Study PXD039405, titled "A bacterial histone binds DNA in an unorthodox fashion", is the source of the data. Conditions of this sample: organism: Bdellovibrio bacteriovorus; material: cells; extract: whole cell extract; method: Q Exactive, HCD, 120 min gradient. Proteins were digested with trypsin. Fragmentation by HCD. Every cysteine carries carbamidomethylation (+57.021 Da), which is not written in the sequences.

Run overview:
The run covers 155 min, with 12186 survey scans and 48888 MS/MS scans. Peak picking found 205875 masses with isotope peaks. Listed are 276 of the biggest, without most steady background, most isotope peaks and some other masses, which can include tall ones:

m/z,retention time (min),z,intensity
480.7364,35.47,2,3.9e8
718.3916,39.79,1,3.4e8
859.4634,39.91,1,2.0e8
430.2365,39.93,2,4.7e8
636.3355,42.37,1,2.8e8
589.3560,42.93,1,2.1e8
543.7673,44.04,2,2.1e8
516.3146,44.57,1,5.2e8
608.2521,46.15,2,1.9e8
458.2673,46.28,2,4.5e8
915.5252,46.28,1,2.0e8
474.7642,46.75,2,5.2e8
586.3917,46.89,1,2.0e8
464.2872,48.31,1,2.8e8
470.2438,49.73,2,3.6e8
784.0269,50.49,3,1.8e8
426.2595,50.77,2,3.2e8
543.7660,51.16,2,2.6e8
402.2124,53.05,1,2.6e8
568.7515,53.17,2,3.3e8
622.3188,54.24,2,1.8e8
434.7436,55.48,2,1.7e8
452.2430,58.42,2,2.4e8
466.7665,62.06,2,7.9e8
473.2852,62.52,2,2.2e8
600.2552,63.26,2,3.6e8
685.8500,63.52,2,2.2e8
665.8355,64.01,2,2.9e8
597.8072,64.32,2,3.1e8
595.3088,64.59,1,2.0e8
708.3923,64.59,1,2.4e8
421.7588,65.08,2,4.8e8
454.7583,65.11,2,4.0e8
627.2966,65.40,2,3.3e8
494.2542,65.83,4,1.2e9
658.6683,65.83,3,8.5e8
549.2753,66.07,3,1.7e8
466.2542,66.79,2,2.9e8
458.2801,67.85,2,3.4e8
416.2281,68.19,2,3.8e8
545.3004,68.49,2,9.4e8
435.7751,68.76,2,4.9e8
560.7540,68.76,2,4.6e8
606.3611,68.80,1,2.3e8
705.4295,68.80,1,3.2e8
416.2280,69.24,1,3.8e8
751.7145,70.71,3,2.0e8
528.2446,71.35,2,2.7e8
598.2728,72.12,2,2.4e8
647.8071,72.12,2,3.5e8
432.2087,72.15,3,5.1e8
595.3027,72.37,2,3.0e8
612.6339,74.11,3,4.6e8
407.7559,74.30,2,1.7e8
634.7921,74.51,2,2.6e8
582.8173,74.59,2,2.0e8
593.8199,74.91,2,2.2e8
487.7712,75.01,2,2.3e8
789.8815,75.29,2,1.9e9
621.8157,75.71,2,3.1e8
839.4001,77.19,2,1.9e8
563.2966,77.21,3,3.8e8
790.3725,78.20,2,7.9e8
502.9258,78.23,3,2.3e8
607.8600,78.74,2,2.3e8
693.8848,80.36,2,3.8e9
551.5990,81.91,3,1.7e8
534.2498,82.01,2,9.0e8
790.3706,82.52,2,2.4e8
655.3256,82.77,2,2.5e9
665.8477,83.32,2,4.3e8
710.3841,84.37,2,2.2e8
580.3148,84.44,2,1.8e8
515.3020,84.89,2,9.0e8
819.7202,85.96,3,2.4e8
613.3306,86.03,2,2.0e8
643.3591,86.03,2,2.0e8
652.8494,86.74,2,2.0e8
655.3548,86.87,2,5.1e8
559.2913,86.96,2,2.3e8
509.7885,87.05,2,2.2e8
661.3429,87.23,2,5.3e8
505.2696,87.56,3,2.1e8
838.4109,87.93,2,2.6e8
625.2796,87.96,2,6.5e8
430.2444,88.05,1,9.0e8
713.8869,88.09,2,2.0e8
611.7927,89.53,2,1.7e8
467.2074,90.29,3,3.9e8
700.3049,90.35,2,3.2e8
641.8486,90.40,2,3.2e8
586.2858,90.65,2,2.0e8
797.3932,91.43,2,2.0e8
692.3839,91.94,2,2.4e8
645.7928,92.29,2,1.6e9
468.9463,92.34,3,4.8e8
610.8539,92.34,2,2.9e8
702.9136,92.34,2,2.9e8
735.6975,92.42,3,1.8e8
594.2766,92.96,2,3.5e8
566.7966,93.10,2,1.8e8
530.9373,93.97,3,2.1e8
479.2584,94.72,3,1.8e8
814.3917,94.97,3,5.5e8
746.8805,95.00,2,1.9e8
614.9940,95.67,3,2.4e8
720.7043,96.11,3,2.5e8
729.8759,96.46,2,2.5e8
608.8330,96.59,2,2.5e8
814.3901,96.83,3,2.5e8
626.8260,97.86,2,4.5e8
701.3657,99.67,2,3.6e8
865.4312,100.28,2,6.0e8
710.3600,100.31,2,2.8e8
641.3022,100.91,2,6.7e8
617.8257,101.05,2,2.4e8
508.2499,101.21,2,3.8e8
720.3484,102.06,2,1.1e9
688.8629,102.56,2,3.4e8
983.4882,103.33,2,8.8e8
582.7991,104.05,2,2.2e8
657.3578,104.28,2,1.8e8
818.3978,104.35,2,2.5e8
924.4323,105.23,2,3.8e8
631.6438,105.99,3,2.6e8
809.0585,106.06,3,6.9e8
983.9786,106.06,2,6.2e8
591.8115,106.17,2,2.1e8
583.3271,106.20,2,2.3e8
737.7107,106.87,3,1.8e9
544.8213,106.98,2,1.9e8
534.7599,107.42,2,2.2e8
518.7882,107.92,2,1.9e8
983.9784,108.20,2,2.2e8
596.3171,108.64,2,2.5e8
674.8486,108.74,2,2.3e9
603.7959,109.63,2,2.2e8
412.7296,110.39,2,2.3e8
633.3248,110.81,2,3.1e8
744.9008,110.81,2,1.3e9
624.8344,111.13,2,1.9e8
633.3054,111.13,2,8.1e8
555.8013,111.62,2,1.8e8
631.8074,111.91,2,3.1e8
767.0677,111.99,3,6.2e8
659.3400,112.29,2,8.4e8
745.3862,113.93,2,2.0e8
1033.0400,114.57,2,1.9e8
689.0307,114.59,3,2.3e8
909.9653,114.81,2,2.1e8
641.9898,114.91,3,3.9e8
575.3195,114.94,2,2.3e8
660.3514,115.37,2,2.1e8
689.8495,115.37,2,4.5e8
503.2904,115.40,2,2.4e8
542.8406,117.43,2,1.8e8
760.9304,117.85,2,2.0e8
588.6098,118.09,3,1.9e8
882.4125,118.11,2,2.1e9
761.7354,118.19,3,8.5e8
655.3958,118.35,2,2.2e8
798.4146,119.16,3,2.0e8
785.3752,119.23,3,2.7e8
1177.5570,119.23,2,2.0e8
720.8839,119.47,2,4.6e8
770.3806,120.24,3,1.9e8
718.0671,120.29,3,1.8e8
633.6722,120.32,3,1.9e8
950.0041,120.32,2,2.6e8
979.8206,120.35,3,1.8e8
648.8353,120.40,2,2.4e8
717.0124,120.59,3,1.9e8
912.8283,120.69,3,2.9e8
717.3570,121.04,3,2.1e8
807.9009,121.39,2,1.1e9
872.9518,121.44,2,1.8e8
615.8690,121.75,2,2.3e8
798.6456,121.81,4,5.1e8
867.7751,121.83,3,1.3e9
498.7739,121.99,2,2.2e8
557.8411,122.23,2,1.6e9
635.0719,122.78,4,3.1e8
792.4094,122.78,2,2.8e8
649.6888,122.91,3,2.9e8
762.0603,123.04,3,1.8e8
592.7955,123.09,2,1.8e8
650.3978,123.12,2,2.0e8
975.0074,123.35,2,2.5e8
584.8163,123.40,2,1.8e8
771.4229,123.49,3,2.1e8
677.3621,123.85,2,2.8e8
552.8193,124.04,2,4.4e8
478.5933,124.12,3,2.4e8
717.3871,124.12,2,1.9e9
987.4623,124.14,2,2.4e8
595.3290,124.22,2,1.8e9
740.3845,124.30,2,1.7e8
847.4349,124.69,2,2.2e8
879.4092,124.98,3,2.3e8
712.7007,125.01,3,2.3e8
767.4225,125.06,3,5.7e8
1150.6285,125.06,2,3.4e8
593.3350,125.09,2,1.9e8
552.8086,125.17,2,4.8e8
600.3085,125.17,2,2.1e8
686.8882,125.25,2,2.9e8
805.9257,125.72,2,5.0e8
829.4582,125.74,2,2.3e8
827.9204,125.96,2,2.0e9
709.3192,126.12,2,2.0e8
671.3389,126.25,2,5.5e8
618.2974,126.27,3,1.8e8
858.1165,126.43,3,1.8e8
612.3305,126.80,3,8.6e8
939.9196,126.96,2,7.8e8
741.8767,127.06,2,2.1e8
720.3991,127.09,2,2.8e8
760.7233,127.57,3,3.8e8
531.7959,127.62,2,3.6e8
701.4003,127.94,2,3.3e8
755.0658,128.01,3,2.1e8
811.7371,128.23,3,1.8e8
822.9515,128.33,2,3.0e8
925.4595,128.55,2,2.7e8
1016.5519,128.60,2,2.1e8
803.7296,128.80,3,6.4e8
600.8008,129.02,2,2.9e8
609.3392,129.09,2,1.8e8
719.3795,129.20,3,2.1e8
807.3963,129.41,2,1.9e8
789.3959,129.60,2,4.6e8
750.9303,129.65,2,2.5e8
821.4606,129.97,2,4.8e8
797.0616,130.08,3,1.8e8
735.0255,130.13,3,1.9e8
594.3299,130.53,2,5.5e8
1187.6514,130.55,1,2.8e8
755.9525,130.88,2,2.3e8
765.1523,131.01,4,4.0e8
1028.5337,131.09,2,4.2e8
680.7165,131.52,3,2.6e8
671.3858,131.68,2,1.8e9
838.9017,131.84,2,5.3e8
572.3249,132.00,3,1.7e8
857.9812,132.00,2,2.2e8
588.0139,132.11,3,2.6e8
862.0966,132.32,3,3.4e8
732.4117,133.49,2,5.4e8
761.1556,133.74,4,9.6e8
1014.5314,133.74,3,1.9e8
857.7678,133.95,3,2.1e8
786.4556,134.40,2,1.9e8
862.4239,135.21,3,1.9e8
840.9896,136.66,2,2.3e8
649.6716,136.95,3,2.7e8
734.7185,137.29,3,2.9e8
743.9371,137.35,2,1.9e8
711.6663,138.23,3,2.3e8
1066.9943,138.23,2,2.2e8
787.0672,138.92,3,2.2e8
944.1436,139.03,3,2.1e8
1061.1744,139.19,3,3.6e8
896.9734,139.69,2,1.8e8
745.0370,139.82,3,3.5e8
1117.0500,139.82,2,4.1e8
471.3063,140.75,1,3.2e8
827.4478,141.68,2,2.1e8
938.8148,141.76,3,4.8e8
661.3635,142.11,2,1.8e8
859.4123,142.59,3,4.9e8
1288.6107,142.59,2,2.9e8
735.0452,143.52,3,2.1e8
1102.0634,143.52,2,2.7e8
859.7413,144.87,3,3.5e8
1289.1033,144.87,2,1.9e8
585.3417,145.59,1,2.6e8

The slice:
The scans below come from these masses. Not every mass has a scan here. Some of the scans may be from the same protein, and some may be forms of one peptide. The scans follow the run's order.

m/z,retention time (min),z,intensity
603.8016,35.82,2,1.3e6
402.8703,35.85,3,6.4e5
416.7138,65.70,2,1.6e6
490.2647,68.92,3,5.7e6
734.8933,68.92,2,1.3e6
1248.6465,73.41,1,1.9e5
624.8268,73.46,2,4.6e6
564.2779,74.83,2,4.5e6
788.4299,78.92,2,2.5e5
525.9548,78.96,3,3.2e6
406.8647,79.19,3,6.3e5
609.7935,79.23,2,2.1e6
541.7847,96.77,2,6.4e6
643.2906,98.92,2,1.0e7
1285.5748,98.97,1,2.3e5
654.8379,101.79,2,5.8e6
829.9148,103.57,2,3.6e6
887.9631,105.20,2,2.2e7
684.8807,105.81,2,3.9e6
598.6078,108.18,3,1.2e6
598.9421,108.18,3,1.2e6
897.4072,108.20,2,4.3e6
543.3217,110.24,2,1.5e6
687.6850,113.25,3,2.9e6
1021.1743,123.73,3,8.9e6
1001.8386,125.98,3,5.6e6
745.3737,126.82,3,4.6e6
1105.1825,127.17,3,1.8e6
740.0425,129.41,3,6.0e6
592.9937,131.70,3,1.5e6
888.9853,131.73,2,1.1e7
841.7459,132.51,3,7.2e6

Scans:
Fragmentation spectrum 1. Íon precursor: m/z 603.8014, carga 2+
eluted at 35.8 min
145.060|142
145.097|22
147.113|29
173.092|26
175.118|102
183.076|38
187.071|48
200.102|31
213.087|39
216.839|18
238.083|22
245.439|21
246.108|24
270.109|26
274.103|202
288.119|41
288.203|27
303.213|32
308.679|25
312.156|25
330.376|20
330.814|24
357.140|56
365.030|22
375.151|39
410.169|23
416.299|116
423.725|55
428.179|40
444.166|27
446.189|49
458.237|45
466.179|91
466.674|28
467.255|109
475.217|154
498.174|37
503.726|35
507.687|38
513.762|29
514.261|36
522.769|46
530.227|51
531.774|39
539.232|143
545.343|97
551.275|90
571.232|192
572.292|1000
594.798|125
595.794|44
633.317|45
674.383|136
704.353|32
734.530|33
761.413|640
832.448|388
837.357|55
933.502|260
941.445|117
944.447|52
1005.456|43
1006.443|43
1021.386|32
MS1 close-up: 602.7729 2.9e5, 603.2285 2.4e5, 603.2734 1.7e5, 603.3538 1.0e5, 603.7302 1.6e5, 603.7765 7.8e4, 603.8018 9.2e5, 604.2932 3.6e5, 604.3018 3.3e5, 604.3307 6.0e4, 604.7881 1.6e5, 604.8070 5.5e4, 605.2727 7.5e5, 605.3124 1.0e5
Top hit: SGETASEELRK (prob. 0.99)
Protein: Acetyl-coenzyme A synthetase (acsA, Q6MNF1)
Fragment assignments: 761.413 = y(6); 832.448 = y(7); 933.502 = y(8); 274.103 = b(3); 145.060 = b(2); 674.383 = y(5); 594.798 = parent-H2O++; 416.299 = y(3); 467.255 = y(8)++; 545.343 = y(4); 551.275 = y(10)-H2O++; 357.140 = b(4)-H2O; 446.189 = b(5); 187.071 = GE internal; 522.769 = y(9)-H2O++; 288.119 = GET internal; 428.179 = b(5)-H2O; 531.774 = y(9)++; 375.151 = b(4); 303.213 = y(2); 147.113 = y(1); 173.092 = TA internal; 270.109 = GET-H2O internal; 246.108 = a(3); 145.097 = TA-CO internal

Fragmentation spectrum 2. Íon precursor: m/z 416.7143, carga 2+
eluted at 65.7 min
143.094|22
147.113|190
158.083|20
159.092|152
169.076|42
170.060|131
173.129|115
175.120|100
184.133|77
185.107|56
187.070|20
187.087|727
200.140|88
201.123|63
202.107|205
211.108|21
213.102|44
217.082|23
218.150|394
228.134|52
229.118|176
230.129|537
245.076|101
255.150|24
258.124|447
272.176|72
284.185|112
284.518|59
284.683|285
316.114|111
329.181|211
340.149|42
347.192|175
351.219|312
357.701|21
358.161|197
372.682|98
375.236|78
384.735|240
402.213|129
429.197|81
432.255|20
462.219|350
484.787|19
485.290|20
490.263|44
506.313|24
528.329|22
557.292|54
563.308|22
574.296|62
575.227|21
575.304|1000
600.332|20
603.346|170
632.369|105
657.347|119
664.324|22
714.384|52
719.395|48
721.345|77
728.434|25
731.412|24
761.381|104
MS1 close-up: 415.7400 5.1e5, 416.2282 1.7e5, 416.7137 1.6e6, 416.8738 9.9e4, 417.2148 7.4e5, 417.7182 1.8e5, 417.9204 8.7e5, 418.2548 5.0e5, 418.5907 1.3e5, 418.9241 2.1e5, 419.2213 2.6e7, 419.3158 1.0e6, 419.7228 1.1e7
Top hit: AWIDEAK (prob. 0.99)
Protein: Acetyl-coenzyme A synthetase (acsA, Q6MNF1)
Fragment assignments: 575.304 = y(5); 230.129 = a(2); 258.124 = b(2); 218.150 = y(2); 462.219 = y(4); 329.181 = y(3)-H2O; 358.161 = IDE internal; 147.113 = y(1); 229.118 = ID internal; 347.192 = y(3); 159.092 = Imm-W; 316.114 = DEA internal; 761.381 = y(6); 245.076 = DE internal; 372.682 = y(6)-NH3++; 200.140 = y(2)-H2O; 429.197 = IDEA internal; 201.123 = y(2)-NH3; 557.292 = y(5)-H2O; 340.149 = IDE-H2O internal; 217.082 = DE-CO internal

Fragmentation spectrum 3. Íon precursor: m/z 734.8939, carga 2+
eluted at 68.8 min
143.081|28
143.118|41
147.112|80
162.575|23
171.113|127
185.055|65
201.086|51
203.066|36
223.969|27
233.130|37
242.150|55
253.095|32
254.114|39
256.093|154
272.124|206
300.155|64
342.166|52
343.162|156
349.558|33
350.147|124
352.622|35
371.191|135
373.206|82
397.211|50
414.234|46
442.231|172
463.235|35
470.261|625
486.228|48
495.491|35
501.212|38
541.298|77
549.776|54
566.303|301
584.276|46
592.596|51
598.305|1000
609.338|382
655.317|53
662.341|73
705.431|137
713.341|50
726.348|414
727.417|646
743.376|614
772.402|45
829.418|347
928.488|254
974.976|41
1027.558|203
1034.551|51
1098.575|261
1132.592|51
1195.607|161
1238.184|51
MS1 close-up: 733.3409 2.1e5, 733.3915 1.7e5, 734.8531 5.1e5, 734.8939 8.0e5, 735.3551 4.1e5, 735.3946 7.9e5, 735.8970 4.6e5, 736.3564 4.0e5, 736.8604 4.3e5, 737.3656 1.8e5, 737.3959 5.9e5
Top hit: VAEAAVVGYPHDIK (prob. 0.99)
Protein: Acetyl-coenzyme A synthetase (acsA, Q6MNF1)
Fragment assignments: 609.338 = y(5); 829.418 = y(7); 1098.575 = y(10); 928.488 = y(8); 272.124 = AEA internal; 1027.558 = y(9); 442.231 = b(5); 343.162 = AEAA internal; 371.191 = b(4); 171.113 = b(2); 350.147 = PHD internal; 147.112 = y(1); 541.298 = b(6); 300.155 = b(3); 242.150 = AAV internal; 414.234 = a(5); 772.402 = y(6); 143.118 = a(2); 254.114 = AEA-H2O internal

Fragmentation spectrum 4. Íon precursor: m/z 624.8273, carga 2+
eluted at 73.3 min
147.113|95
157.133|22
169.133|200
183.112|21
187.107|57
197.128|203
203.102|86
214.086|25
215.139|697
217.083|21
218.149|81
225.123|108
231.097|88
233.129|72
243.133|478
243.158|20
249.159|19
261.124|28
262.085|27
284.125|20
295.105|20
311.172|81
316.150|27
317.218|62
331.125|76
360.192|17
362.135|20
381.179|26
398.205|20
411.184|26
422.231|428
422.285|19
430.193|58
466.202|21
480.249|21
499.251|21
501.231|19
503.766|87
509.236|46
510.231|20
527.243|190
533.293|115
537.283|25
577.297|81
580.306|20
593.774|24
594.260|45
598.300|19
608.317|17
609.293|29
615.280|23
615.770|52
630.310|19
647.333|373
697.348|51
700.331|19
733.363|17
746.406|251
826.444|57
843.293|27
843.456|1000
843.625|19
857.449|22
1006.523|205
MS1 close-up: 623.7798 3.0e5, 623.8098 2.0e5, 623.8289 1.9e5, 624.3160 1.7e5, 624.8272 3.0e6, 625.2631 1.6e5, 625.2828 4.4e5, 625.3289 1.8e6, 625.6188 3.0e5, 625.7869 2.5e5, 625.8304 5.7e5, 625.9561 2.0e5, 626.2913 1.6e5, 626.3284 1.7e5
Top hit: ELYPVNSEVAK (prob. 0.99)
Protein: Acetyl-coenzyme A synthetase (acsA, Q6MNF1)
Fragment assignments: 843.456 = y(8); 215.139 = a(2); 243.133 = b(2); 422.231 = y(8)++; 647.333 = y(6); 746.406 = y(7); 1006.523 = y(9); 197.128 = PV internal; 169.133 = PV-CO internal; 527.243 = PVNSE internal; 533.293 = y(5); 225.123 = b(2)-H2O; 147.113 = y(1); 503.766 = y(9)++; 218.149 = y(2); 311.172 = PVN internal; 331.125 = NSE internal; 233.129 = YP-CO internal; 317.218 = y(3); 430.193 = VNSE internal; 261.124 = YP internal; 316.150 = SEV internal; 217.083 = SE internal; 398.205 = PVNS internal; 630.310 = y(6)-NH3; 360.192 = YPV internal

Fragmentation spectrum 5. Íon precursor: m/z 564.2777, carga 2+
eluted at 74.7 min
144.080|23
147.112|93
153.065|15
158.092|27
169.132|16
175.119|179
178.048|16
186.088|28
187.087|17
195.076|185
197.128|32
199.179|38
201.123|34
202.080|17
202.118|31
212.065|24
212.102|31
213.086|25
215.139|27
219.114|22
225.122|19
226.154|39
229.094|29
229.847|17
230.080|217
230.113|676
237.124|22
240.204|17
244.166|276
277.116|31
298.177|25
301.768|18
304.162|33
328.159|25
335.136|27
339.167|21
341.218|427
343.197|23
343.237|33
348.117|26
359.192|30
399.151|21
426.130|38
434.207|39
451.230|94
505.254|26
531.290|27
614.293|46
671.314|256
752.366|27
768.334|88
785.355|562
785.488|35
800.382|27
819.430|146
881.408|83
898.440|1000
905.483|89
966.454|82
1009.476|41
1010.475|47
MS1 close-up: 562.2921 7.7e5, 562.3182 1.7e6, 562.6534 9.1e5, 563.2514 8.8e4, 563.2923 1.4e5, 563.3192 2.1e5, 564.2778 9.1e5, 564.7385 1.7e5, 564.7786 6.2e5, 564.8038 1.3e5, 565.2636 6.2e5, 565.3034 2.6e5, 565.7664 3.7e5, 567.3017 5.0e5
Top hit: TQINGYFER (prob. 0.99)
Protein: Transcriptional regulator, MarR family (Bd0646, Q6MQ39)
Fragment assignments: 898.440 = y(7); 230.113 = b(2); 785.355 = y(6); 671.314 = y(5); 175.119 = y(1); 451.230 = y(3); 768.334 = y(6)-NH3; 881.408 = y(7)-NH3; 1010.475 = y(8)-NH3 isotope; 614.293 = y(4); 1009.476 = y(8)-NH3; 434.207 = y(3)-NH3; 304.162 = y(2); 202.118 = a(2); 277.116 = FE internal; 212.102 = b(2)-H2O; 335.136 = NGY internal; 158.092 = y(1)-NH3; 213.086 = b(2)-NH3; 343.197 = b(3)

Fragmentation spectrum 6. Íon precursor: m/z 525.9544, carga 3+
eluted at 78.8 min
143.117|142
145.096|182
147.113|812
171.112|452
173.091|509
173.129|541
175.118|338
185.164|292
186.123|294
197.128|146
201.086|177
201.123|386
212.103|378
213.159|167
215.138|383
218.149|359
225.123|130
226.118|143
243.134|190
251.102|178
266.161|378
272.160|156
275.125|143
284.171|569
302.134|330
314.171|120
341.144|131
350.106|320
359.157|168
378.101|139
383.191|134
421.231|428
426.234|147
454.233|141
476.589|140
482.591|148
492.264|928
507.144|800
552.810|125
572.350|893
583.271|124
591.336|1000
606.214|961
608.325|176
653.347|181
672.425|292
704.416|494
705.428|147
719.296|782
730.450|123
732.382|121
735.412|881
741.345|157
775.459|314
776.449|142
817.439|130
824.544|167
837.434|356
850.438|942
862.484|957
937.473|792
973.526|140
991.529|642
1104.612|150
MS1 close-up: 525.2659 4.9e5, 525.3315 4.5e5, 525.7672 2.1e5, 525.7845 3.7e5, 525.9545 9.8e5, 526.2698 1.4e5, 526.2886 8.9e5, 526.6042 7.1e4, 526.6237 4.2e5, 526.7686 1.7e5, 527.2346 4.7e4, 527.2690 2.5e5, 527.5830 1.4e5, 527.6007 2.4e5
Top hit: LGTAEIESALVAHHK (prob. 0.99)
Protein: Acetyl-coenzyme A synthetase (acsA, Q6MNF1)
Fragment assignments: 591.336 = y(5); 862.484 = y(8); 492.264 = y(4); 147.113 = y(1); 991.529 = y(9); 284.171 = y(2); 704.416 = y(6); 171.112 = b(2); 421.231 = y(3); 266.161 = y(2)-H2O; 302.134 = TAE internal; 775.459 = y(7); 608.325 = y(11)-H2O++; 359.157 = GTAE internal; 272.160 = b(3); 1104.612 = y(10); 143.117 = a(2); 454.233 = b(5)-H2O; 973.526 = y(9)-H2O; 552.810 = y(10)++; 314.171 = AEI internal

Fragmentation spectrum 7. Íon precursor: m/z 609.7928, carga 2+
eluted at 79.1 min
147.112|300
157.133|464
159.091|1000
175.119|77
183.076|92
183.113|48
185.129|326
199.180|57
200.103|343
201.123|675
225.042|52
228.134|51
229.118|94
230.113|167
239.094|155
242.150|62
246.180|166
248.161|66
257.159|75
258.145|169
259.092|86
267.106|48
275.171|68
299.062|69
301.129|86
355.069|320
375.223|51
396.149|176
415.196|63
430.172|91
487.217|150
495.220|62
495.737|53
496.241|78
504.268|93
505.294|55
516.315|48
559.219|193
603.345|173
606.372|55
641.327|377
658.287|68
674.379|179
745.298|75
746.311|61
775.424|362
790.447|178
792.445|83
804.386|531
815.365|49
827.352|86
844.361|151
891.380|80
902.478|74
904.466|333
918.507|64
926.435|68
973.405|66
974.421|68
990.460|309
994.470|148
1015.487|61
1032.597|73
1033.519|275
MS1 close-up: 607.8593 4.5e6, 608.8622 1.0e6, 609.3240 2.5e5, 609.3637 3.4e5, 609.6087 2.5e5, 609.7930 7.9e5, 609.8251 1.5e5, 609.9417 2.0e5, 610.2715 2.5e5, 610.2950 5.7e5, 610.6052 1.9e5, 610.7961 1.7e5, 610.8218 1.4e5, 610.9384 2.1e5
Top hit: DLWYHEEVK (prob. 0.99)
Protein: Acetyl-coenzyme A synthetase (acsA, Q6MNF1)
Fragment assignments: 159.091 = Imm-W; 201.123 = a(2); 804.386 = y(6); 641.327 = y(5); 990.460 = y(7); 147.112 = y(1); 396.149 = HEE internal; 246.180 = y(2); 844.361 = b(6); 229.118 = b(2); 504.268 = y(4); 430.172 = YHE internal; 973.405 = b(7); 415.196 = b(3); 495.220 = HEEV internal; 495.737 = y(7)++; 375.223 = y(3)
Looks chimeric with: ALEETASEIVR [z=2] - 175.119 = y(1); 185.129 = b(2); 516.315 = y(4); 603.345 = y(5); 674.379 = y(6); 775.424 = y(7); 904.466 = y(8); 1033.519 = y(9)

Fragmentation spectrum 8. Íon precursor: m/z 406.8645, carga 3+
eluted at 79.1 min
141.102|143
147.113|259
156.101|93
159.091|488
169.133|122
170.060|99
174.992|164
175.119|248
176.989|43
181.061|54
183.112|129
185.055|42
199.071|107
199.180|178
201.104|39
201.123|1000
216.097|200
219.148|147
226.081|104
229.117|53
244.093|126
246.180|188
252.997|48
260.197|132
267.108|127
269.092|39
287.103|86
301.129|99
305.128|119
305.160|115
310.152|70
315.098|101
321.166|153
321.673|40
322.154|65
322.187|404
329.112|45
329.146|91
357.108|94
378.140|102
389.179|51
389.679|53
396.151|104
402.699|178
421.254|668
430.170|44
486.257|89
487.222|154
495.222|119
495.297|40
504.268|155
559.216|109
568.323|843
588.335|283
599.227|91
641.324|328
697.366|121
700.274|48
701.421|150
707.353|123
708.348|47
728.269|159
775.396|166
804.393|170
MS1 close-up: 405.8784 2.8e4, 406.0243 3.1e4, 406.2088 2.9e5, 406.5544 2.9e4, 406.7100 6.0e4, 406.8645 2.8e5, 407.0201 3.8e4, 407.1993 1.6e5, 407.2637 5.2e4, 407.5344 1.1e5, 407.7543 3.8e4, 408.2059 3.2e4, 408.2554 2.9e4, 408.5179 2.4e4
Same neutral mass as scan 7, in a different charge state and at about the same time. The peaks in common include scan 7's b(2), y(1), y(2), y(4), y(5) and y(6).
Top hit: DLWYHEEVK (prob. 0.99)
Protein: Acetyl-coenzyme A synthetase (acsA, Q6MNF1)
Fragment assignments: 201.123 = a(2); 159.091 = Imm-W; 641.324 = y(5); 147.113 = y(1); 246.180 = y(2); 402.699 = y(6)++; 804.393 = y(6); 504.268 = y(4); 487.222 = y(7)-NH3++; 321.166 = y(5)++; 495.222 = HEEV internal; 559.216 = YHEE internal; 396.151 = HEE internal; 378.140 = HEE-H2O internal; 486.257 = y(4)-H2O; 229.117 = b(2); 430.170 = YHE internal

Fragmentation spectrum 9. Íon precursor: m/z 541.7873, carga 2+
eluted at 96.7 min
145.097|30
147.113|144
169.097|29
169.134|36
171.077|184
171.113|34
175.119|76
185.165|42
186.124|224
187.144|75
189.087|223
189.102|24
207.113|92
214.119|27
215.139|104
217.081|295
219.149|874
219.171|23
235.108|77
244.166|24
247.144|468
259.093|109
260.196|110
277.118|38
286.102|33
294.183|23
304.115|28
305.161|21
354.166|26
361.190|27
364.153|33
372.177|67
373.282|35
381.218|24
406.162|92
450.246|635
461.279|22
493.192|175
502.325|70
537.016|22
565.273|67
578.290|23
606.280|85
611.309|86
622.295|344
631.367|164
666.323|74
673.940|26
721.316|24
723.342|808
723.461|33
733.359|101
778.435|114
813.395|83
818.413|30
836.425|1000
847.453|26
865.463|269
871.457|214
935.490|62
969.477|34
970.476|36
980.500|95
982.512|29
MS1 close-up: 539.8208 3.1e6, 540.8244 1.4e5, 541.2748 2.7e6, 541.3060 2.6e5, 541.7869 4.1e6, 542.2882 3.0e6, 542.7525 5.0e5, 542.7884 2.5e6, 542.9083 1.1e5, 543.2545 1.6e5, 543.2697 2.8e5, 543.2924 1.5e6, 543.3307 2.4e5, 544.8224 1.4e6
Top hit: FVITGDAGFR (prob. 0.99)
Protein: Acetyl-coenzyme A synthetase (acsA, Q6MNF1)
Fragment assignments: 836.425 = y(8); 219.149 = a(2); 723.342 = y(7); 450.246 = y(4); 247.144 = b(2); 622.295 = y(6); 215.139 = IT internal; 175.119 = y(1); 187.144 = IT-CO internal; 565.273 = y(5); 935.490 = y(9); 818.413 = y(8)-H2O; 461.279 = b(4); 305.161 = y(2)-NH3

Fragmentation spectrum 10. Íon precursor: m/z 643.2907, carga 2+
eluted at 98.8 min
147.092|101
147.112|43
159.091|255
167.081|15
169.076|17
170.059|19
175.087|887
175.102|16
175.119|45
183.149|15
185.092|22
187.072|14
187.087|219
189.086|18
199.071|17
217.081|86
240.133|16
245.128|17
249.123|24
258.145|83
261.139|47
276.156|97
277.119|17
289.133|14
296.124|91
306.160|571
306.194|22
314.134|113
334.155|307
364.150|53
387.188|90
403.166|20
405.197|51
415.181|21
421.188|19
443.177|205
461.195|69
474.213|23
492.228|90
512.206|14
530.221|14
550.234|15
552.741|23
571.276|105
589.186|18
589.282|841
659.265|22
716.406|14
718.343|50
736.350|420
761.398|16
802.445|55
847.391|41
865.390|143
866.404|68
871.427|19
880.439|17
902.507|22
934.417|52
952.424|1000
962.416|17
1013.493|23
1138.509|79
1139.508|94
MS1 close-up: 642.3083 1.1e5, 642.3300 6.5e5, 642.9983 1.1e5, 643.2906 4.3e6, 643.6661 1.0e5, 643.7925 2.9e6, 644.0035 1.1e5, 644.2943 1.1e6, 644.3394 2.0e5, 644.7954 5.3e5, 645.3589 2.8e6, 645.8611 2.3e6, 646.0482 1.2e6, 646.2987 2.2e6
Top hit: FWSEFPSEEK (prob. 0.99)
Protein: Transcriptional regulator, MarR family (Bd0646, Q6MQ39)
Fragment assignments: 952.424 = y(8); 589.282 = y(5); 306.160 = a(2); 736.350 = y(6); 334.155 = b(2); 159.091 = Imm-W; 443.177 = PSEE internal; 865.390 = y(7); 314.134 = PSE internal; 571.276 = y(5)-H2O; 276.156 = y(2); 1139.508 = y(9) isotope; 296.124 = PSE-H2O internal; 492.228 = y(4); 387.188 = y(3)-H2O; 217.081 = SE internal; 258.145 = y(2)-H2O; 1138.509 = y(9); 364.150 = SEF internal; 934.417 = y(8)-H2O; 405.197 = y(3); 718.343 = y(6)-H2O; 147.112 = y(1); 847.391 = y(7)-H2O; 249.123 = EF-CO internal; 474.213 = y(4)-H2O; 185.092 = PS internal; 421.188 = b(3); 189.086 = SE-CO internal; 277.119 = EF internal; 245.128 = FP internal; 199.071 = SE-H2O internal; 167.081 = PS-H2O internal; 550.234 = b(4)

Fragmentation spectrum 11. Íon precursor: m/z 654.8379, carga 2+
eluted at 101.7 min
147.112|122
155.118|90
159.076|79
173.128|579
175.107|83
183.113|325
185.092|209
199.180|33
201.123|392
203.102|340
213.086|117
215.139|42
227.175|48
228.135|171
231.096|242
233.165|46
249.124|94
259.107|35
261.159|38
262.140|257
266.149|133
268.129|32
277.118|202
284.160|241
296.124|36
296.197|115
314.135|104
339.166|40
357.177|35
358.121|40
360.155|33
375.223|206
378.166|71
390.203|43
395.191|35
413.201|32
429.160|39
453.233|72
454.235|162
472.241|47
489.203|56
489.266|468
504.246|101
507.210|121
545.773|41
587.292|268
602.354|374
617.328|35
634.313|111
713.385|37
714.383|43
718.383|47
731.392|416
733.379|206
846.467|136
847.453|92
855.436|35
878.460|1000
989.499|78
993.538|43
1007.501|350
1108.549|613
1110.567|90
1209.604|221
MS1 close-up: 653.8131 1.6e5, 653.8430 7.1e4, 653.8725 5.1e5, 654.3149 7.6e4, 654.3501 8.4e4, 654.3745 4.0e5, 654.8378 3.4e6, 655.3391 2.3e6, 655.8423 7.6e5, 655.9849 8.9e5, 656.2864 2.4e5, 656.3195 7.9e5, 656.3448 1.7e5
Top hit: VTTEFEINLDK (prob. 0.99)
Protein: Transcriptional regulator, MarR family (Bd0646, Q6MQ39)
Fragment assignments: 878.460 = y(7); 1108.549 = y(9); 173.128 = a(2); 489.266 = y(4); 731.392 = y(6); 201.123 = b(2); 602.354 = y(5); 1007.501 = y(8); 203.102 = TT internal; 183.113 = b(2)-H2O; 262.140 = y(2); 231.096 = TE internal; 284.160 = b(3)-H2O; 1209.604 = y(10); 185.092 = TT-H2O internal; 375.223 = y(3); 277.118 = EF internal; 228.135 = IN internal; 147.112 = y(1); 507.210 = TEFE internal; 213.086 = TE-H2O internal; 504.246 = FEIN internal; 249.124 = EF-CO internal; 175.107 = TT-CO internal; 989.499 = y(8)-H2O; 378.166 = TEF internal; 472.241 = y(4)-NH3; 390.203 = FEI internal; 545.773 = y(9)-H2O++; 339.166 = EIN-H2O internal; 713.385 = y(6)-H2O; 357.177 = EIN internal; 259.107 = EF-H2O internal; 360.155 = TEF-H2O internal; 413.201 = b(4)-H2O

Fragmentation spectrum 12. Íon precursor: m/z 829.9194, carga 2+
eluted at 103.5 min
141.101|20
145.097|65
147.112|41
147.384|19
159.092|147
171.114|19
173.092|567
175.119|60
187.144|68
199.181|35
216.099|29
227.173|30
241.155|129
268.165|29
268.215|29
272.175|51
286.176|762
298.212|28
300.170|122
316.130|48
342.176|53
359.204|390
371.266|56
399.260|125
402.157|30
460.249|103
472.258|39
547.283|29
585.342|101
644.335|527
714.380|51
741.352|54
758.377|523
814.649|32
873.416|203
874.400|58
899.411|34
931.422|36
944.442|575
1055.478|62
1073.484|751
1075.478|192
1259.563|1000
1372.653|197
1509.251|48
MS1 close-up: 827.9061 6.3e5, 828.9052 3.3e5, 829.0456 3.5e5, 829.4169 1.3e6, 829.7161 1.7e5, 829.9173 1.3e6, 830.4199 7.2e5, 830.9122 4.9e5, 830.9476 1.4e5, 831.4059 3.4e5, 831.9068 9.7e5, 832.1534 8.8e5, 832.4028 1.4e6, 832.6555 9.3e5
Top hit: TALLWEADNPSTPSR picked at isotope +1 (prob. 0.90)
Protein: Acetyl-coenzyme A synthetase (acsA, Q6MNF1)
Fragment assignments: 1259.563 = y(11); 286.176 = b(3); 1073.484 = y(10); 944.442 = y(9); 173.092 = b(2); 644.335 = y(6); 758.377 = y(7); 359.204 = y(3); 1372.653 = y(12); 159.092 = Imm-W; 399.260 = b(4); 300.170 = LW internal; 460.249 = y(4); 585.342 = b(5); 145.097 = a(2); 1055.478 = y(10)-H2O; 175.119 = y(1); 371.266 = a(4); 741.352 = y(7)-NH3; 342.176 = y(3)-NH3; 272.175 = LW-CO internal; 714.380 = b(6); 316.130 = WE internal; 199.181 = LL-CO internal; 227.173 = LL internal; 547.283 = y(5); 268.165 = b(3)-H2O; 298.212 = ALL internal

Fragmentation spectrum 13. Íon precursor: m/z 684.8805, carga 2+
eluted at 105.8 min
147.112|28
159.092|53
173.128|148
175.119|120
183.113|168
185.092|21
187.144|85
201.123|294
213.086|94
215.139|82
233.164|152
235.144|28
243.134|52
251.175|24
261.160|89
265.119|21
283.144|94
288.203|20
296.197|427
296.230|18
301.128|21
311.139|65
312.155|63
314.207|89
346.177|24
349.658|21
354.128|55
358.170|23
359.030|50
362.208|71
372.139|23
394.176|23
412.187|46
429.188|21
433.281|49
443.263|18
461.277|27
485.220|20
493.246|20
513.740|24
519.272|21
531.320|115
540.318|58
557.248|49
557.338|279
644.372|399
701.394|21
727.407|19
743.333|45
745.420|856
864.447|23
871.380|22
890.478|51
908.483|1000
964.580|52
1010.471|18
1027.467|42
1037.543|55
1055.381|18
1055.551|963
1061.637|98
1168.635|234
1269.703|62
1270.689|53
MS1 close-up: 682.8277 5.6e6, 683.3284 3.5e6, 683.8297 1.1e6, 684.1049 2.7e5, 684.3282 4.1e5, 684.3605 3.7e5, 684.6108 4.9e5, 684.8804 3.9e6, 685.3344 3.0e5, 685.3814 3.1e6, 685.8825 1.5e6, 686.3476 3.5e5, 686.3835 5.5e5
Top hit: VTIFYTSPTAIR (prob. 0.99)
Protein: Acetyl-coenzyme A synthetase (acsA, Q6MNF1)
Fragment assignments: 908.483 = y(8); 1055.551 = y(9); 745.420 = y(7); 296.197 = b(3)-H2O; 644.372 = y(6); 201.123 = b(2); 557.338 = y(5); 1168.635 = y(10); 183.113 = b(2)-H2O; 233.164 = IF-CO internal; 173.128 = a(2); 175.119 = y(1); 283.144 = FY-CO internal; 261.160 = IF internal; 314.207 = b(3); 187.144 = TI-CO internal; 215.139 = TI internal; 362.208 = TIF internal; 311.139 = FY internal; 540.318 = y(5)-NH3; 1037.543 = y(9)-H2O; 890.478 = y(8)-H2O; 433.281 = a(4); 412.187 = FYT internal; 461.277 = b(4); 394.176 = FYT-H2O internal; 185.092 = SP internal; 519.272 = y(9)-H2O++; 265.119 = YT internal; 288.203 = y(2); 727.407 = y(7)-H2O; 443.263 = b(4)-H2O
Looks chimeric with: YHQQWQPDVLYVDPPGPKPEVLK [z=4] - 147.112 = y(1); 301.128 = b(2); 429.188 = b(3); 557.248 = b(4); 871.380 = b(6); 964.580 = y(9); 1061.637 = y(10)

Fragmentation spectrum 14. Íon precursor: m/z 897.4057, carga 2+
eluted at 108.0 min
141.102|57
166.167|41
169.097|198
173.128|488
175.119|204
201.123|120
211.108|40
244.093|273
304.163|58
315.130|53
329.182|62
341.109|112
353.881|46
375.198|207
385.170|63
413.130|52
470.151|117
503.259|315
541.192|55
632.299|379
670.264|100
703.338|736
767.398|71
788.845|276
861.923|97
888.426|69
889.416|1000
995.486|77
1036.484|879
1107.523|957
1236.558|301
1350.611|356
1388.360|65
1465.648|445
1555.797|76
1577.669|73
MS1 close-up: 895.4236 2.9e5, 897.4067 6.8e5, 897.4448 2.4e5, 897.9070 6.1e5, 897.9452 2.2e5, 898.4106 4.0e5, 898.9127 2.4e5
Top hit: SIQDNEAFWAEQAER (prob. 0.99)
Protein: Acetyl-coenzyme A synthetase (acsA, Q6MNF1)
Fragment assignments: 889.416 = y(7); 1107.523 = y(9); 1036.484 = y(8); 703.338 = y(6); 173.128 = a(2); 1465.648 = y(12); 632.299 = y(5); 1350.611 = y(11); 503.259 = y(4); 1236.558 = y(10); 788.845 = y(13)-NH3++; 244.093 = QD internal; 375.198 = y(3); 175.119 = y(1); 201.123 = b(2); 670.264 = b(6)-NH3; 329.182 = b(3); 304.163 = y(2); 315.130 = NEA internal

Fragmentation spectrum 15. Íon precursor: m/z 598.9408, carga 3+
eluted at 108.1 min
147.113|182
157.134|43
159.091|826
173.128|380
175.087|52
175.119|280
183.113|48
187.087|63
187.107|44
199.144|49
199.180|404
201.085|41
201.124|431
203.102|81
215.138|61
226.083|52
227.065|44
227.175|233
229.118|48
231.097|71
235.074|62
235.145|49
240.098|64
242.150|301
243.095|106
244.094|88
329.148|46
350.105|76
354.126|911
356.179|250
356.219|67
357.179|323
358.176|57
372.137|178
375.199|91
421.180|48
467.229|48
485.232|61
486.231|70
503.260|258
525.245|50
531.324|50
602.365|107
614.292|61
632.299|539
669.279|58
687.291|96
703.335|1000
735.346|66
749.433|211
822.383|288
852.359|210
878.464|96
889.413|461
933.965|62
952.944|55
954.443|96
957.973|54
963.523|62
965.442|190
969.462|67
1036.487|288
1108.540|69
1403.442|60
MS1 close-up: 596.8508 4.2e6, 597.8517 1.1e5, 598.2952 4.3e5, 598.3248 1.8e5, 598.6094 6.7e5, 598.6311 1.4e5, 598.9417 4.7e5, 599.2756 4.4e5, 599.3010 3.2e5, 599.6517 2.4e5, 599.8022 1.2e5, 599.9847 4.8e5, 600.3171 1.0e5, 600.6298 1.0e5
Top hit: SIQDNEAFWAEQAER picked at isotope +1 (prob. 0.99)
Protein: Acetyl-coenzyme A synthetase (acsA, Q6MNF1)
Fragment assignments: 703.335 = y(6); 159.091 = Imm-W; 632.299 = y(5); 889.413 = y(7); 201.124 = b(2); 173.128 = a(2); 357.179 = IQD internal; 242.150 = IQ internal; 1036.487 = y(8); 175.119 = y(1); 503.260 = y(4); 687.291 = b(6); 375.199 = y(3); 244.094 = QD internal; 486.231 = y(4)-NH3; 614.292 = y(5)-H2O; 669.279 = b(6)-H2O; 358.176 = y(3)-NH3; 183.113 = b(2)-H2O; 201.085 = EA internal

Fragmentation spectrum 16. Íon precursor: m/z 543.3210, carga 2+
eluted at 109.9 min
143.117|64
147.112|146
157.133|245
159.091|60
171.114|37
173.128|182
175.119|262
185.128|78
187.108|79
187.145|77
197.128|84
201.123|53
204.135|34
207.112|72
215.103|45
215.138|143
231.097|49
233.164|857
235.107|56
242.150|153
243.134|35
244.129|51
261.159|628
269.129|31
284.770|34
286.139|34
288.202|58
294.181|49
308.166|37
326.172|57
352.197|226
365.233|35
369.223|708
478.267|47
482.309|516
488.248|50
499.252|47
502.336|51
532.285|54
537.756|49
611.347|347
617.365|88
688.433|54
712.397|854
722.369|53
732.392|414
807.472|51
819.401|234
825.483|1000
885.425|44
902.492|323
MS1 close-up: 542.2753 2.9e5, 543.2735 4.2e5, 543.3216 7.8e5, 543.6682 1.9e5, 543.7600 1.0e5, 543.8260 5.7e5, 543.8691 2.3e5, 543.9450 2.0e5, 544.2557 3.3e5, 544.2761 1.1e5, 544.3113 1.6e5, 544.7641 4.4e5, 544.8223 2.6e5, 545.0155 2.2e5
Top hit: LFLTEIPPR (prob. 0.99)
Protein: Transcriptional regulator, MarR family (Bd0646, Q6MQ39)
Fragment assignments: 825.483 = y(7); 233.164 = a(2); 712.397 = y(6); 369.223 = y(3); 261.159 = b(2); 482.309 = y(4); 611.347 = y(5); 175.119 = y(1); 352.197 = y(3)-NH3; 215.138 = LT internal; 197.128 = LT-H2O internal; 187.145 = LT-CO internal; 807.472 = y(7)-H2O; 231.097 = TE internal; 478.267 = y(8)-NH3++; 243.134 = EI internal

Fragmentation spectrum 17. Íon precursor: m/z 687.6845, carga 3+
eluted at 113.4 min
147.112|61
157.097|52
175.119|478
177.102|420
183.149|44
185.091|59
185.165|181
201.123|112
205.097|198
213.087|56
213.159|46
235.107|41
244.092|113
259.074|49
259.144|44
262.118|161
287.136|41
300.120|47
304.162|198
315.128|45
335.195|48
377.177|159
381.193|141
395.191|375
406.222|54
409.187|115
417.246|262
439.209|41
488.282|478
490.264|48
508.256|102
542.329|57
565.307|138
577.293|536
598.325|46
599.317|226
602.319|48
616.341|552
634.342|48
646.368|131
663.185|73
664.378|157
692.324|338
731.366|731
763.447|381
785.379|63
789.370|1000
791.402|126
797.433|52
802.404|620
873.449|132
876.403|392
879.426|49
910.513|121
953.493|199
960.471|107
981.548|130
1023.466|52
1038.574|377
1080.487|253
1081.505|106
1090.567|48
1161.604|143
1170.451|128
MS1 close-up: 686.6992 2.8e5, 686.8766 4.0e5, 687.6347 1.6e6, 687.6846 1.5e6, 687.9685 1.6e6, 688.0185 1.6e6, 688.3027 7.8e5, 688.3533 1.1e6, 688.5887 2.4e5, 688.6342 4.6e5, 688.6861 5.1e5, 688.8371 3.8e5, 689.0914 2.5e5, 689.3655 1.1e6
Top hit: IGAVHSVVFAGFSPDSISDR (prob. 0.99)
Protein: Acetyl-coenzyme A synthetase (acsA, Q6MNF1)
Fragment assignments: 789.370 = y(7); 577.293 = y(5); 175.119 = y(1); 876.403 = y(8); 763.447 = b(8); 1038.574 = b(11); 395.191 = y(7)++; 692.324 = y(6); 1080.487 = y(10); 377.177 = y(3); 664.378 = b(7); 565.307 = b(6); 646.368 = b(7)-H2O; 981.548 = b(10); 910.513 = b(9); 201.123 = SI internal; 185.091 = SP internal; 213.087 = PD internal; 1023.466 = y(9); 157.097 = SP-CO internal; 490.264 = y(4); 300.120 = SPD internal; 235.107 = FS internal
Looks chimeric with: GFGFVEM(+15.99)SDDSAADQAIER [z=3] - 205.097 = b(2); 262.118 = b(3); 304.162 = y(2); 409.187 = b(4); 417.246 = y(3); 488.282 = y(4); 508.256 = b(5); 616.341 = y(5); 731.366 = y(6); 802.404 = y(7); 960.471 = y(9)

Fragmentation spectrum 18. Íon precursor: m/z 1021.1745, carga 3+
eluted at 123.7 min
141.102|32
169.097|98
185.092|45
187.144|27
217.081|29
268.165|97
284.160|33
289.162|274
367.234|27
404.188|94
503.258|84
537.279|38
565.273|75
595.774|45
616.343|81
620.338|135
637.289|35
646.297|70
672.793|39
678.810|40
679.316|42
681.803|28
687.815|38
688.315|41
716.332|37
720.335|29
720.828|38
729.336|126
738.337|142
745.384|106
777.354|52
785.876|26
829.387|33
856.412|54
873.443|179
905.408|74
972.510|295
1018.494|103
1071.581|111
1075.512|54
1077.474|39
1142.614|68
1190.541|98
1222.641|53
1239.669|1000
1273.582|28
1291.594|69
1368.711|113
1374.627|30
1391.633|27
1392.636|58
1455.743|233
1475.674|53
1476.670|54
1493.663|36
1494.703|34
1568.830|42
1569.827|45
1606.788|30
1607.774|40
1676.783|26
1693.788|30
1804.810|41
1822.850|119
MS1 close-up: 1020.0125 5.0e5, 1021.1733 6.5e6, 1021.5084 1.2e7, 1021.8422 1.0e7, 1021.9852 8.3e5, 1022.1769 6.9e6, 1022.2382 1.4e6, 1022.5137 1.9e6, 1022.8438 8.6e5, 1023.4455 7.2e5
Top hit: IAENHPDQLGDTTTLSEPAVVQELVDNR (prob. 0.99)
Protein: Acetyl-coenzyme A synthetase (acsA, Q6MNF1)
Fragment assignments: 1239.669 = y(11); 972.510 = y(8); 289.162 = y(2); 1455.743 = y(13); 873.443 = y(7); 738.337 = b(14)-H2O++; 620.338 = y(11)++; 1822.850 = b(17); 1368.711 = y(12); 1071.581 = y(9); 745.384 = y(6); 1018.494 = b(9); 169.097 = PA internal; 1190.541 = b(11); 268.165 = PAV internal; 404.188 = y(3); 503.258 = y(4); 616.343 = y(5); 565.273 = b(5); 905.408 = b(8); 646.297 = b(12)++; 1291.594 = b(12); 1142.614 = y(10); 1392.636 = b(13); 1075.512 = b(10); 1476.670 = b(14)-NH3; 856.412 = y(7)-NH3; 1222.641 = y(11)-NH3; 1475.674 = b(14)-H2O; 777.354 = b(7); 1569.827 = y(14) isotope; 595.774 = b(11)++; 1568.830 = y(14); 688.315 = b(13)-NH3++; 687.815 = b(13)-H2O++; 537.279 = a(5); 637.289 = b(12)-H2O++; 141.102 = PA-CO internal; 1374.627 = b(13)-H2O; 1693.788 = b(16); 217.081 = DT internal; 1273.582 = b(12)-H2O; 367.234 = PAVV internal; 1676.783 = b(16)-NH3

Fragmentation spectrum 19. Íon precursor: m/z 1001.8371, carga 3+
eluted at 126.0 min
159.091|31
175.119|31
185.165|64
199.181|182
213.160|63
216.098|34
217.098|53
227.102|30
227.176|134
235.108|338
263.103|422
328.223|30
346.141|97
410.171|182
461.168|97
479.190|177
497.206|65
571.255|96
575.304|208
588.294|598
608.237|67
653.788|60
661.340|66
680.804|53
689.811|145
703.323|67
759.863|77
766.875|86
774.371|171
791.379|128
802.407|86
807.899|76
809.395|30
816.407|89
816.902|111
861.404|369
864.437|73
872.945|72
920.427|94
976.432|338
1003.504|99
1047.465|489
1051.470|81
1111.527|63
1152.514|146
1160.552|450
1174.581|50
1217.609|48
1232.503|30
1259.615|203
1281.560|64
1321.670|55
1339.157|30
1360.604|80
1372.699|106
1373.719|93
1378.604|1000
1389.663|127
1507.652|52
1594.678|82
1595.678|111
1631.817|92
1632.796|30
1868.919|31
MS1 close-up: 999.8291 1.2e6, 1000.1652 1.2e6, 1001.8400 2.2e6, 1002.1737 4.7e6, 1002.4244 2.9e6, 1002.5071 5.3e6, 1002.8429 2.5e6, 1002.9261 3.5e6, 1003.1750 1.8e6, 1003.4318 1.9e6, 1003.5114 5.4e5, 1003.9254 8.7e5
Top hit: LLTNEGQEIHGPGEGVLVIADSWPGQMR (prob. 0.99)
Protein: Acetyl-coenzyme A synthetase (acsA, Q6MNF1)
Fragment assignments: 588.294 = y(5); 1047.465 = y(9); 1160.552 = y(10); 861.404 = y(7); 976.432 = y(8); 1259.615 = y(11); 199.181 = a(2); 774.371 = y(6); 227.176 = b(2); 816.902 = b(16)++ isotope; 1372.699 = y(12); 1003.504 = y(19)++; 1631.817 = b(16); 816.407 = b(16)++; 766.875 = b(15)++; 807.899 = b(16)-NH3++; 864.437 = b(17)-NH3++; 872.945 = b(17)++; 185.165 = VL-CO internal; 213.160 = VL internal; 1174.581 = b(11)-H2O; 216.098 = TN internal; 159.091 = Imm-W; 1868.919 = y(18); 175.119 = y(1); 328.223 = b(3)
Looks chimeric with: DFFSEPETMETDGLEEK [z=2] - 263.103 = b(2); 410.171 = b(3); 497.206 = b(4); 575.304 = y(5); 791.379 = y(7); 920.427 = y(8); 1152.514 = y(10); 1281.560 = y(11); 1378.604 = y(12); 1507.652 = y(13); 1594.678 = y(14)

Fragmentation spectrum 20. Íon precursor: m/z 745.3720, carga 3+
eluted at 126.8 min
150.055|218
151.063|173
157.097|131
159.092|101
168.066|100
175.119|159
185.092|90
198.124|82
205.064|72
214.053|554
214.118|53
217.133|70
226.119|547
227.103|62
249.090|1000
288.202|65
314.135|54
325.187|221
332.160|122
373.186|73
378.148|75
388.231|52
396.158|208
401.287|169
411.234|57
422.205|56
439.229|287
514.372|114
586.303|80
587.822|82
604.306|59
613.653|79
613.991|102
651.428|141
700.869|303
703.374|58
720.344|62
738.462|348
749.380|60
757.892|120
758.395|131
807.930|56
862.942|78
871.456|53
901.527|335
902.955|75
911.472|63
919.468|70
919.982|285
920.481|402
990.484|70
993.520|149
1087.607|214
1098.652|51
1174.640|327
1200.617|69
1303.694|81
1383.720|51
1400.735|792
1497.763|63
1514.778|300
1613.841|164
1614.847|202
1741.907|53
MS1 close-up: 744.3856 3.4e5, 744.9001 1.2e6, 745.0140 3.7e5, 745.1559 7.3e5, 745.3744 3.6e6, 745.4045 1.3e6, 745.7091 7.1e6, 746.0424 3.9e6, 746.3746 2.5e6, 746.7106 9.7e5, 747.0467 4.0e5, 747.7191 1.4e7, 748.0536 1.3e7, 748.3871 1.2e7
Top hit: TM(+15.99)FPQVNPESWYSHILLR (prob. 0.99)
Protein: Transcriptional regulator, MarR family (Bd0646, Q6MQ39)
Fragment assignments: 249.090 = b(2); 1400.735 = y(11); 226.119 = PQ internal; 920.481 = y(15)++ isotope; 738.462 = y(6); 901.527 = y(7); 1174.640 = y(9); 700.869 = y(11)++; 1514.778 = y(12); 439.229 = PQVN internal; 919.982 = y(15)++; 325.187 = PQV internal; 1087.607 = y(8); 396.158 = b(3); 1614.847 = y(13) isotope; 401.287 = y(3); 1613.841 = y(13); 175.119 = y(1); 993.520 = y(16)++; 651.428 = y(5); 758.395 = y(12)++ isotope; 332.160 = b(3)-CH4SO; 757.892 = y(12)++; 514.372 = y(4); 613.991 = y(15)+++ isotope; 159.092 = Imm-W; 185.092 = b(2)-CH4SO; 587.822 = y(9)++; 198.124 = PQ-CO internal; 613.653 = y(15)+++; 862.942 = y(14)-NH3++; 378.148 = b(3)-H2O; 373.186 = FPQ internal; 288.202 = y(2); 911.472 = y(15)-NH3++; 1497.763 = y(12)-NH3; 720.344 = b(6); 227.103 = PE internal; 749.380 = y(12)-NH3++; 314.135 = PES internal; 1741.907 = y(14); 214.118 = VN internal; 871.456 = y(14)++

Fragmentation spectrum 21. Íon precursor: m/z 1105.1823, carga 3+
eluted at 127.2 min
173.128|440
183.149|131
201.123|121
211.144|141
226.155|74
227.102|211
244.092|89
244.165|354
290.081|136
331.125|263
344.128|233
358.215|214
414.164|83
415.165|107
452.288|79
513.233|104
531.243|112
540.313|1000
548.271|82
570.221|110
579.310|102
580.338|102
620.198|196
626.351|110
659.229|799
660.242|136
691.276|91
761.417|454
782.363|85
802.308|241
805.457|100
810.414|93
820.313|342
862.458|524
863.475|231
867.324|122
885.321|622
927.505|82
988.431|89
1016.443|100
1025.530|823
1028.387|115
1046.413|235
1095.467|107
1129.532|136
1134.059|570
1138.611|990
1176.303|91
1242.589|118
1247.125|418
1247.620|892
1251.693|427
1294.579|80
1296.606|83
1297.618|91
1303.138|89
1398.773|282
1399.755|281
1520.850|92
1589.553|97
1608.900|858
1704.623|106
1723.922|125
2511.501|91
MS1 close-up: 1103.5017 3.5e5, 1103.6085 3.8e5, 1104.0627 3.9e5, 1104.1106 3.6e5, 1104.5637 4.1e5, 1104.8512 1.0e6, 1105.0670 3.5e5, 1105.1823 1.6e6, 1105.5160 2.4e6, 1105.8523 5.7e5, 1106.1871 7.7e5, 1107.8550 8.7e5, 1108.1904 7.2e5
Top hit: TVSDQCEPEPMDAEDPLFILYTSGSTGKPK picked at isotope +1 (prob. 0.90)
Protein: Acetyl-coenzyme A synthetase (acsA, Q6MNF1)
Fragment assignments: 1138.611 = y(11); 1247.620 = y(23)++ isotope; 1608.900 = y(15); 1025.530 = y(10); 1134.059 = y(21)++; 862.458 = y(9); 761.417 = y(8); 173.128 = a(2); 1251.693 = y(12); 1247.125 = y(23)++; 244.165 = y(2); 820.313 = b(7); 1398.773 = y(13); 331.125 = SDQ internal; 802.308 = b(7)-H2O; 1046.413 = b(9); 344.128 = PMD internal; 358.215 = PLF internal; 227.102 = EP internal; 211.144 = PL internal; 290.081 = CE internal; 183.149 = PL-CO internal; 1723.922 = y(16); 201.123 = b(2); 1028.387 = b(9)-H2O; 531.243 = b(5); 570.221 = PEPMD internal; 626.351 = y(12)++; 415.165 = PMDA internal; 1704.623 = b(15); 513.233 = b(5)-H2O; 691.276 = b(6); 1303.138 = y(24)-NH3++; 244.092 = DQ internal; 226.155 = y(2)-H2O

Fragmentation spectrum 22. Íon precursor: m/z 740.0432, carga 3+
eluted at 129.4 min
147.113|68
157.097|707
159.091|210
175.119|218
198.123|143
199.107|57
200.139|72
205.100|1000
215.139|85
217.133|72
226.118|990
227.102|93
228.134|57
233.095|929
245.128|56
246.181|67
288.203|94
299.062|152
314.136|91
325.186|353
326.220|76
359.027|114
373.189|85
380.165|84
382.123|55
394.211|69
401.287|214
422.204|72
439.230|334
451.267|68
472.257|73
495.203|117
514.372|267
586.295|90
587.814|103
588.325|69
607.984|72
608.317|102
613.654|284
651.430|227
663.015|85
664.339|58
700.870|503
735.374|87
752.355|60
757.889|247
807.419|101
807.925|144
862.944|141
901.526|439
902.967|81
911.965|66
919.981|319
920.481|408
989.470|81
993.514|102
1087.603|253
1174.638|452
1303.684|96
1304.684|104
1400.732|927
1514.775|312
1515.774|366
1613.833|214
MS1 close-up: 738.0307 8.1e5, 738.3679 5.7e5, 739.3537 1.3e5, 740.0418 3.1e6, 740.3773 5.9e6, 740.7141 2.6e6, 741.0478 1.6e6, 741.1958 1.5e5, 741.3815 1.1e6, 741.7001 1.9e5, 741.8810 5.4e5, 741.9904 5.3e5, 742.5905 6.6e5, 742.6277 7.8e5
Relative to scan 20, this peptide measures about 15.99 Da lighter. Recurring here: that scan's y(11), y(11)++, y(12), y(12)++, y(13), y(15)++, y(15)+++ and y(16)++. Shifted by that mass: that scan's b(3) to 380.165.
Top hit: TMFPQVNPESWYSHILLR (prob. 0.99)
Protein: Transcriptional regulator, MarR family (Bd0646, Q6MQ39)
Fragment assignments: 205.100 = a(2); 226.118 = PQ internal; 233.095 = b(2); 1400.732 = y(11); 700.870 = y(11)++; 1174.638 = y(9); 901.526 = y(7); 920.481 = y(15)++ isotope; 1515.774 = y(12) isotope; 325.186 = PQV internal; 439.230 = PQVN internal; 919.981 = y(15)++; 1514.775 = y(12); 613.654 = y(15)+++; 514.372 = y(4); 1087.603 = y(8); 757.889 = y(12)++; 651.430 = y(5); 175.119 = y(1); 1613.833 = y(13); 401.287 = y(3); 159.091 = Imm-W; 807.925 = y(13)++ isotope; 198.123 = PQ-CO internal; 862.944 = y(14)-NH3++; 1304.684 = y(10) isotope; 993.514 = y(16)++; 807.419 = y(13)++; 1303.684 = y(10); 288.203 = y(2); 227.102 = PE internal; 314.136 = PES internal; 373.189 = FPQ internal; 380.165 = b(3); 326.220 = y(5)++; 472.257 = FPQV internal; 200.139 = QV-CO internal; 217.133 = FP-CO internal; 451.267 = y(7)++; 199.107 = PE-CO internal; 228.134 = QV internal; 245.128 = FP internal

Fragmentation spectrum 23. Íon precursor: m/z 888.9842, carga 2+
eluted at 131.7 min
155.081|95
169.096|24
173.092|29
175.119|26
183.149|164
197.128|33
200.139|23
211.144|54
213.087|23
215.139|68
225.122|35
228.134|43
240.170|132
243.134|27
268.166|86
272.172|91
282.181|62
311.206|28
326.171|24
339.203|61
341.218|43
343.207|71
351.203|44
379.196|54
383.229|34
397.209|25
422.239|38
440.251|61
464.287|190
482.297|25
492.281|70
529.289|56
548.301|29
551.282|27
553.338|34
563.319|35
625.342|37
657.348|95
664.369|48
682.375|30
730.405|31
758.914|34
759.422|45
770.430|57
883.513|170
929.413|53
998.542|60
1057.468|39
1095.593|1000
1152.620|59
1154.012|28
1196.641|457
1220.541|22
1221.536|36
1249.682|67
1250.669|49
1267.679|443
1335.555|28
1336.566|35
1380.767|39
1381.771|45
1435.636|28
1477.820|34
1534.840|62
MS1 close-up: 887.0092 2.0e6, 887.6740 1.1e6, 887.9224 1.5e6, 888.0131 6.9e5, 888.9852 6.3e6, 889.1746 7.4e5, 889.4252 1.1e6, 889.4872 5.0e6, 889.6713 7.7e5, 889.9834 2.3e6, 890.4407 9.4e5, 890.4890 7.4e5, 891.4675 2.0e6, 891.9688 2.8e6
Top hit: EIGPIATPDLIQWAPR (prob. 0.99)
Protein: Acetyl-coenzyme A synthetase (acsA, Q6MNF1)
Fragment assignments: 1095.593 = y(9); 1196.641 = y(10); 1267.679 = y(11); 883.513 = y(7); 183.149 = PI-CO internal; 657.348 = y(5); 155.081 = GP internal; 272.172 = y(2); 268.166 = IGP internal; 343.207 = y(3); 492.281 = b(5)-H2O; 215.139 = a(2); 282.181 = PIA internal; 1534.840 = y(14); 339.203 = GPIA internal; 998.542 = y(8); 770.430 = y(6); 529.289 = y(4); 379.196 = b(4)-H2O; 211.144 = PI internal; 664.369 = b(7)-H2O; 759.422 = y(14)-H2O++ isotope; 1381.771 = y(12) isotope; 1380.767 = y(12); 625.342 = y(11)-H2O++; 563.319 = b(6)-H2O; 225.122 = b(2)-H2O; 758.914 = y(14)-H2O++; 1477.820 = y(13); 383.229 = PIAT internal; 730.405 = y(13)-H2O++; 682.375 = b(7); 548.301 = y(9)++; 173.092 = AT internal; 243.134 = b(2); 175.119 = y(1); 397.209 = b(4); 169.096 = AP internal; 326.171 = PDL internal; 213.087 = PD internal

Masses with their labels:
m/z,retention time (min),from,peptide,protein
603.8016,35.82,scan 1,SGETASEELRK,acsA
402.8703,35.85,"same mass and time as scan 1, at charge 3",SGETASEELRK,acsA
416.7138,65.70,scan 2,AWIDEAK,acsA
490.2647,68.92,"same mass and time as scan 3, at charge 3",VAEAAVVGYPHDIK,acsA
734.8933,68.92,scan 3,VAEAAVVGYPHDIK,acsA
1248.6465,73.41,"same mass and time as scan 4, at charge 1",ELYPVNSEVAK,acsA
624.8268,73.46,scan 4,ELYPVNSEVAK,acsA
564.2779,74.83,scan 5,TQINGYFER,"Transcriptional regulator, MarR family (Q6MQ39)"
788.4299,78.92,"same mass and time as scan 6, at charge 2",LGTAEIESALVAHHK,acsA
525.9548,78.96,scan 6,LGTAEIESALVAHHK,acsA
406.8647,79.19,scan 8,DLWYHEEVK,acsA
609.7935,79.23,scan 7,DLWYHEEVK,acsA
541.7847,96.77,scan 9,FVITGDAGFR,acsA
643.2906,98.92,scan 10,FWSEFPSEEK,"Transcriptional regulator, MarR family (Q6MQ39)"
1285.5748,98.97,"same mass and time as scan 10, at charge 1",FWSEFPSEEK,"Transcriptional regulator, MarR family (Q6MQ39)"
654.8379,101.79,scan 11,VTTEFEINLDK,"Transcriptional regulator, MarR family (Q6MQ39)"
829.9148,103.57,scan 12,TALLWEADNPSTPSR picked at isotope +1,acsA
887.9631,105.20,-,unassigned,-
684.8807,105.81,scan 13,VTIFYTSPTAIR,acsA
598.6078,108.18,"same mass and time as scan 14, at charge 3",SIQDNEAFWAEQAER,acsA
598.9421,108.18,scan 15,SIQDNEAFWAEQAER picked at isotope +1,acsA
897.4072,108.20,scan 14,SIQDNEAFWAEQAER,acsA
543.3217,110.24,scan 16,LFLTEIPPR,"Transcriptional regulator, MarR family (Q6MQ39)"
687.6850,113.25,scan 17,IGAVHSVVFAGFSPDSISDR,acsA
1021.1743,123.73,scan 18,IAENHPDQLGDTTTLSEPAVVQELVDNR,acsA
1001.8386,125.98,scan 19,LLTNEGQEIHGPGEGVLVIADSWPGQMR,acsA
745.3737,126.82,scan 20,TM(+15.99)FPQVNPESWYSHILLR,"Transcriptional regulator, MarR family (Q6MQ39)"
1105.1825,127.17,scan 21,TVSDQCEPEPMDAEDPLFILYTSGSTGKPK picked at isotope +1,acsA
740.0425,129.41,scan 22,TMFPQVNPESWYSHILLR,"Transcriptional regulator, MarR family (Q6MQ39)"
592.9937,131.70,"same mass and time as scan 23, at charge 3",EIGPIATPDLIQWAPR,acsA
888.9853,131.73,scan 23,EIGPIATPDLIQWAPR,acsA
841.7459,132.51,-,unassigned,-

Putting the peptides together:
- Scans 1, 2, 3, 4, 6, 7, 8, 9, 12, 13, 14, 15, 17, 18, 19, 21 and 23: 15 peptides of Acetyl-coenzyme A synthetase (acsA, Q6MNF1). These scans cover residues 4-14, 16-22, 30-44, 91-105, 154-173, 181-190, 231-269, 348-359, 445-472, 524-552, 564-574, 583-598 and 615-642 of its 645 residues.
- Scans 5, 10, 11, 16, 20 and 22: 5 peptides of Transcriptional regulator, MarR family (Bd0646, Q6MQ39). These scans cover residues 12-20, 29-46, 48-58 and 150-168 of its 183 residues.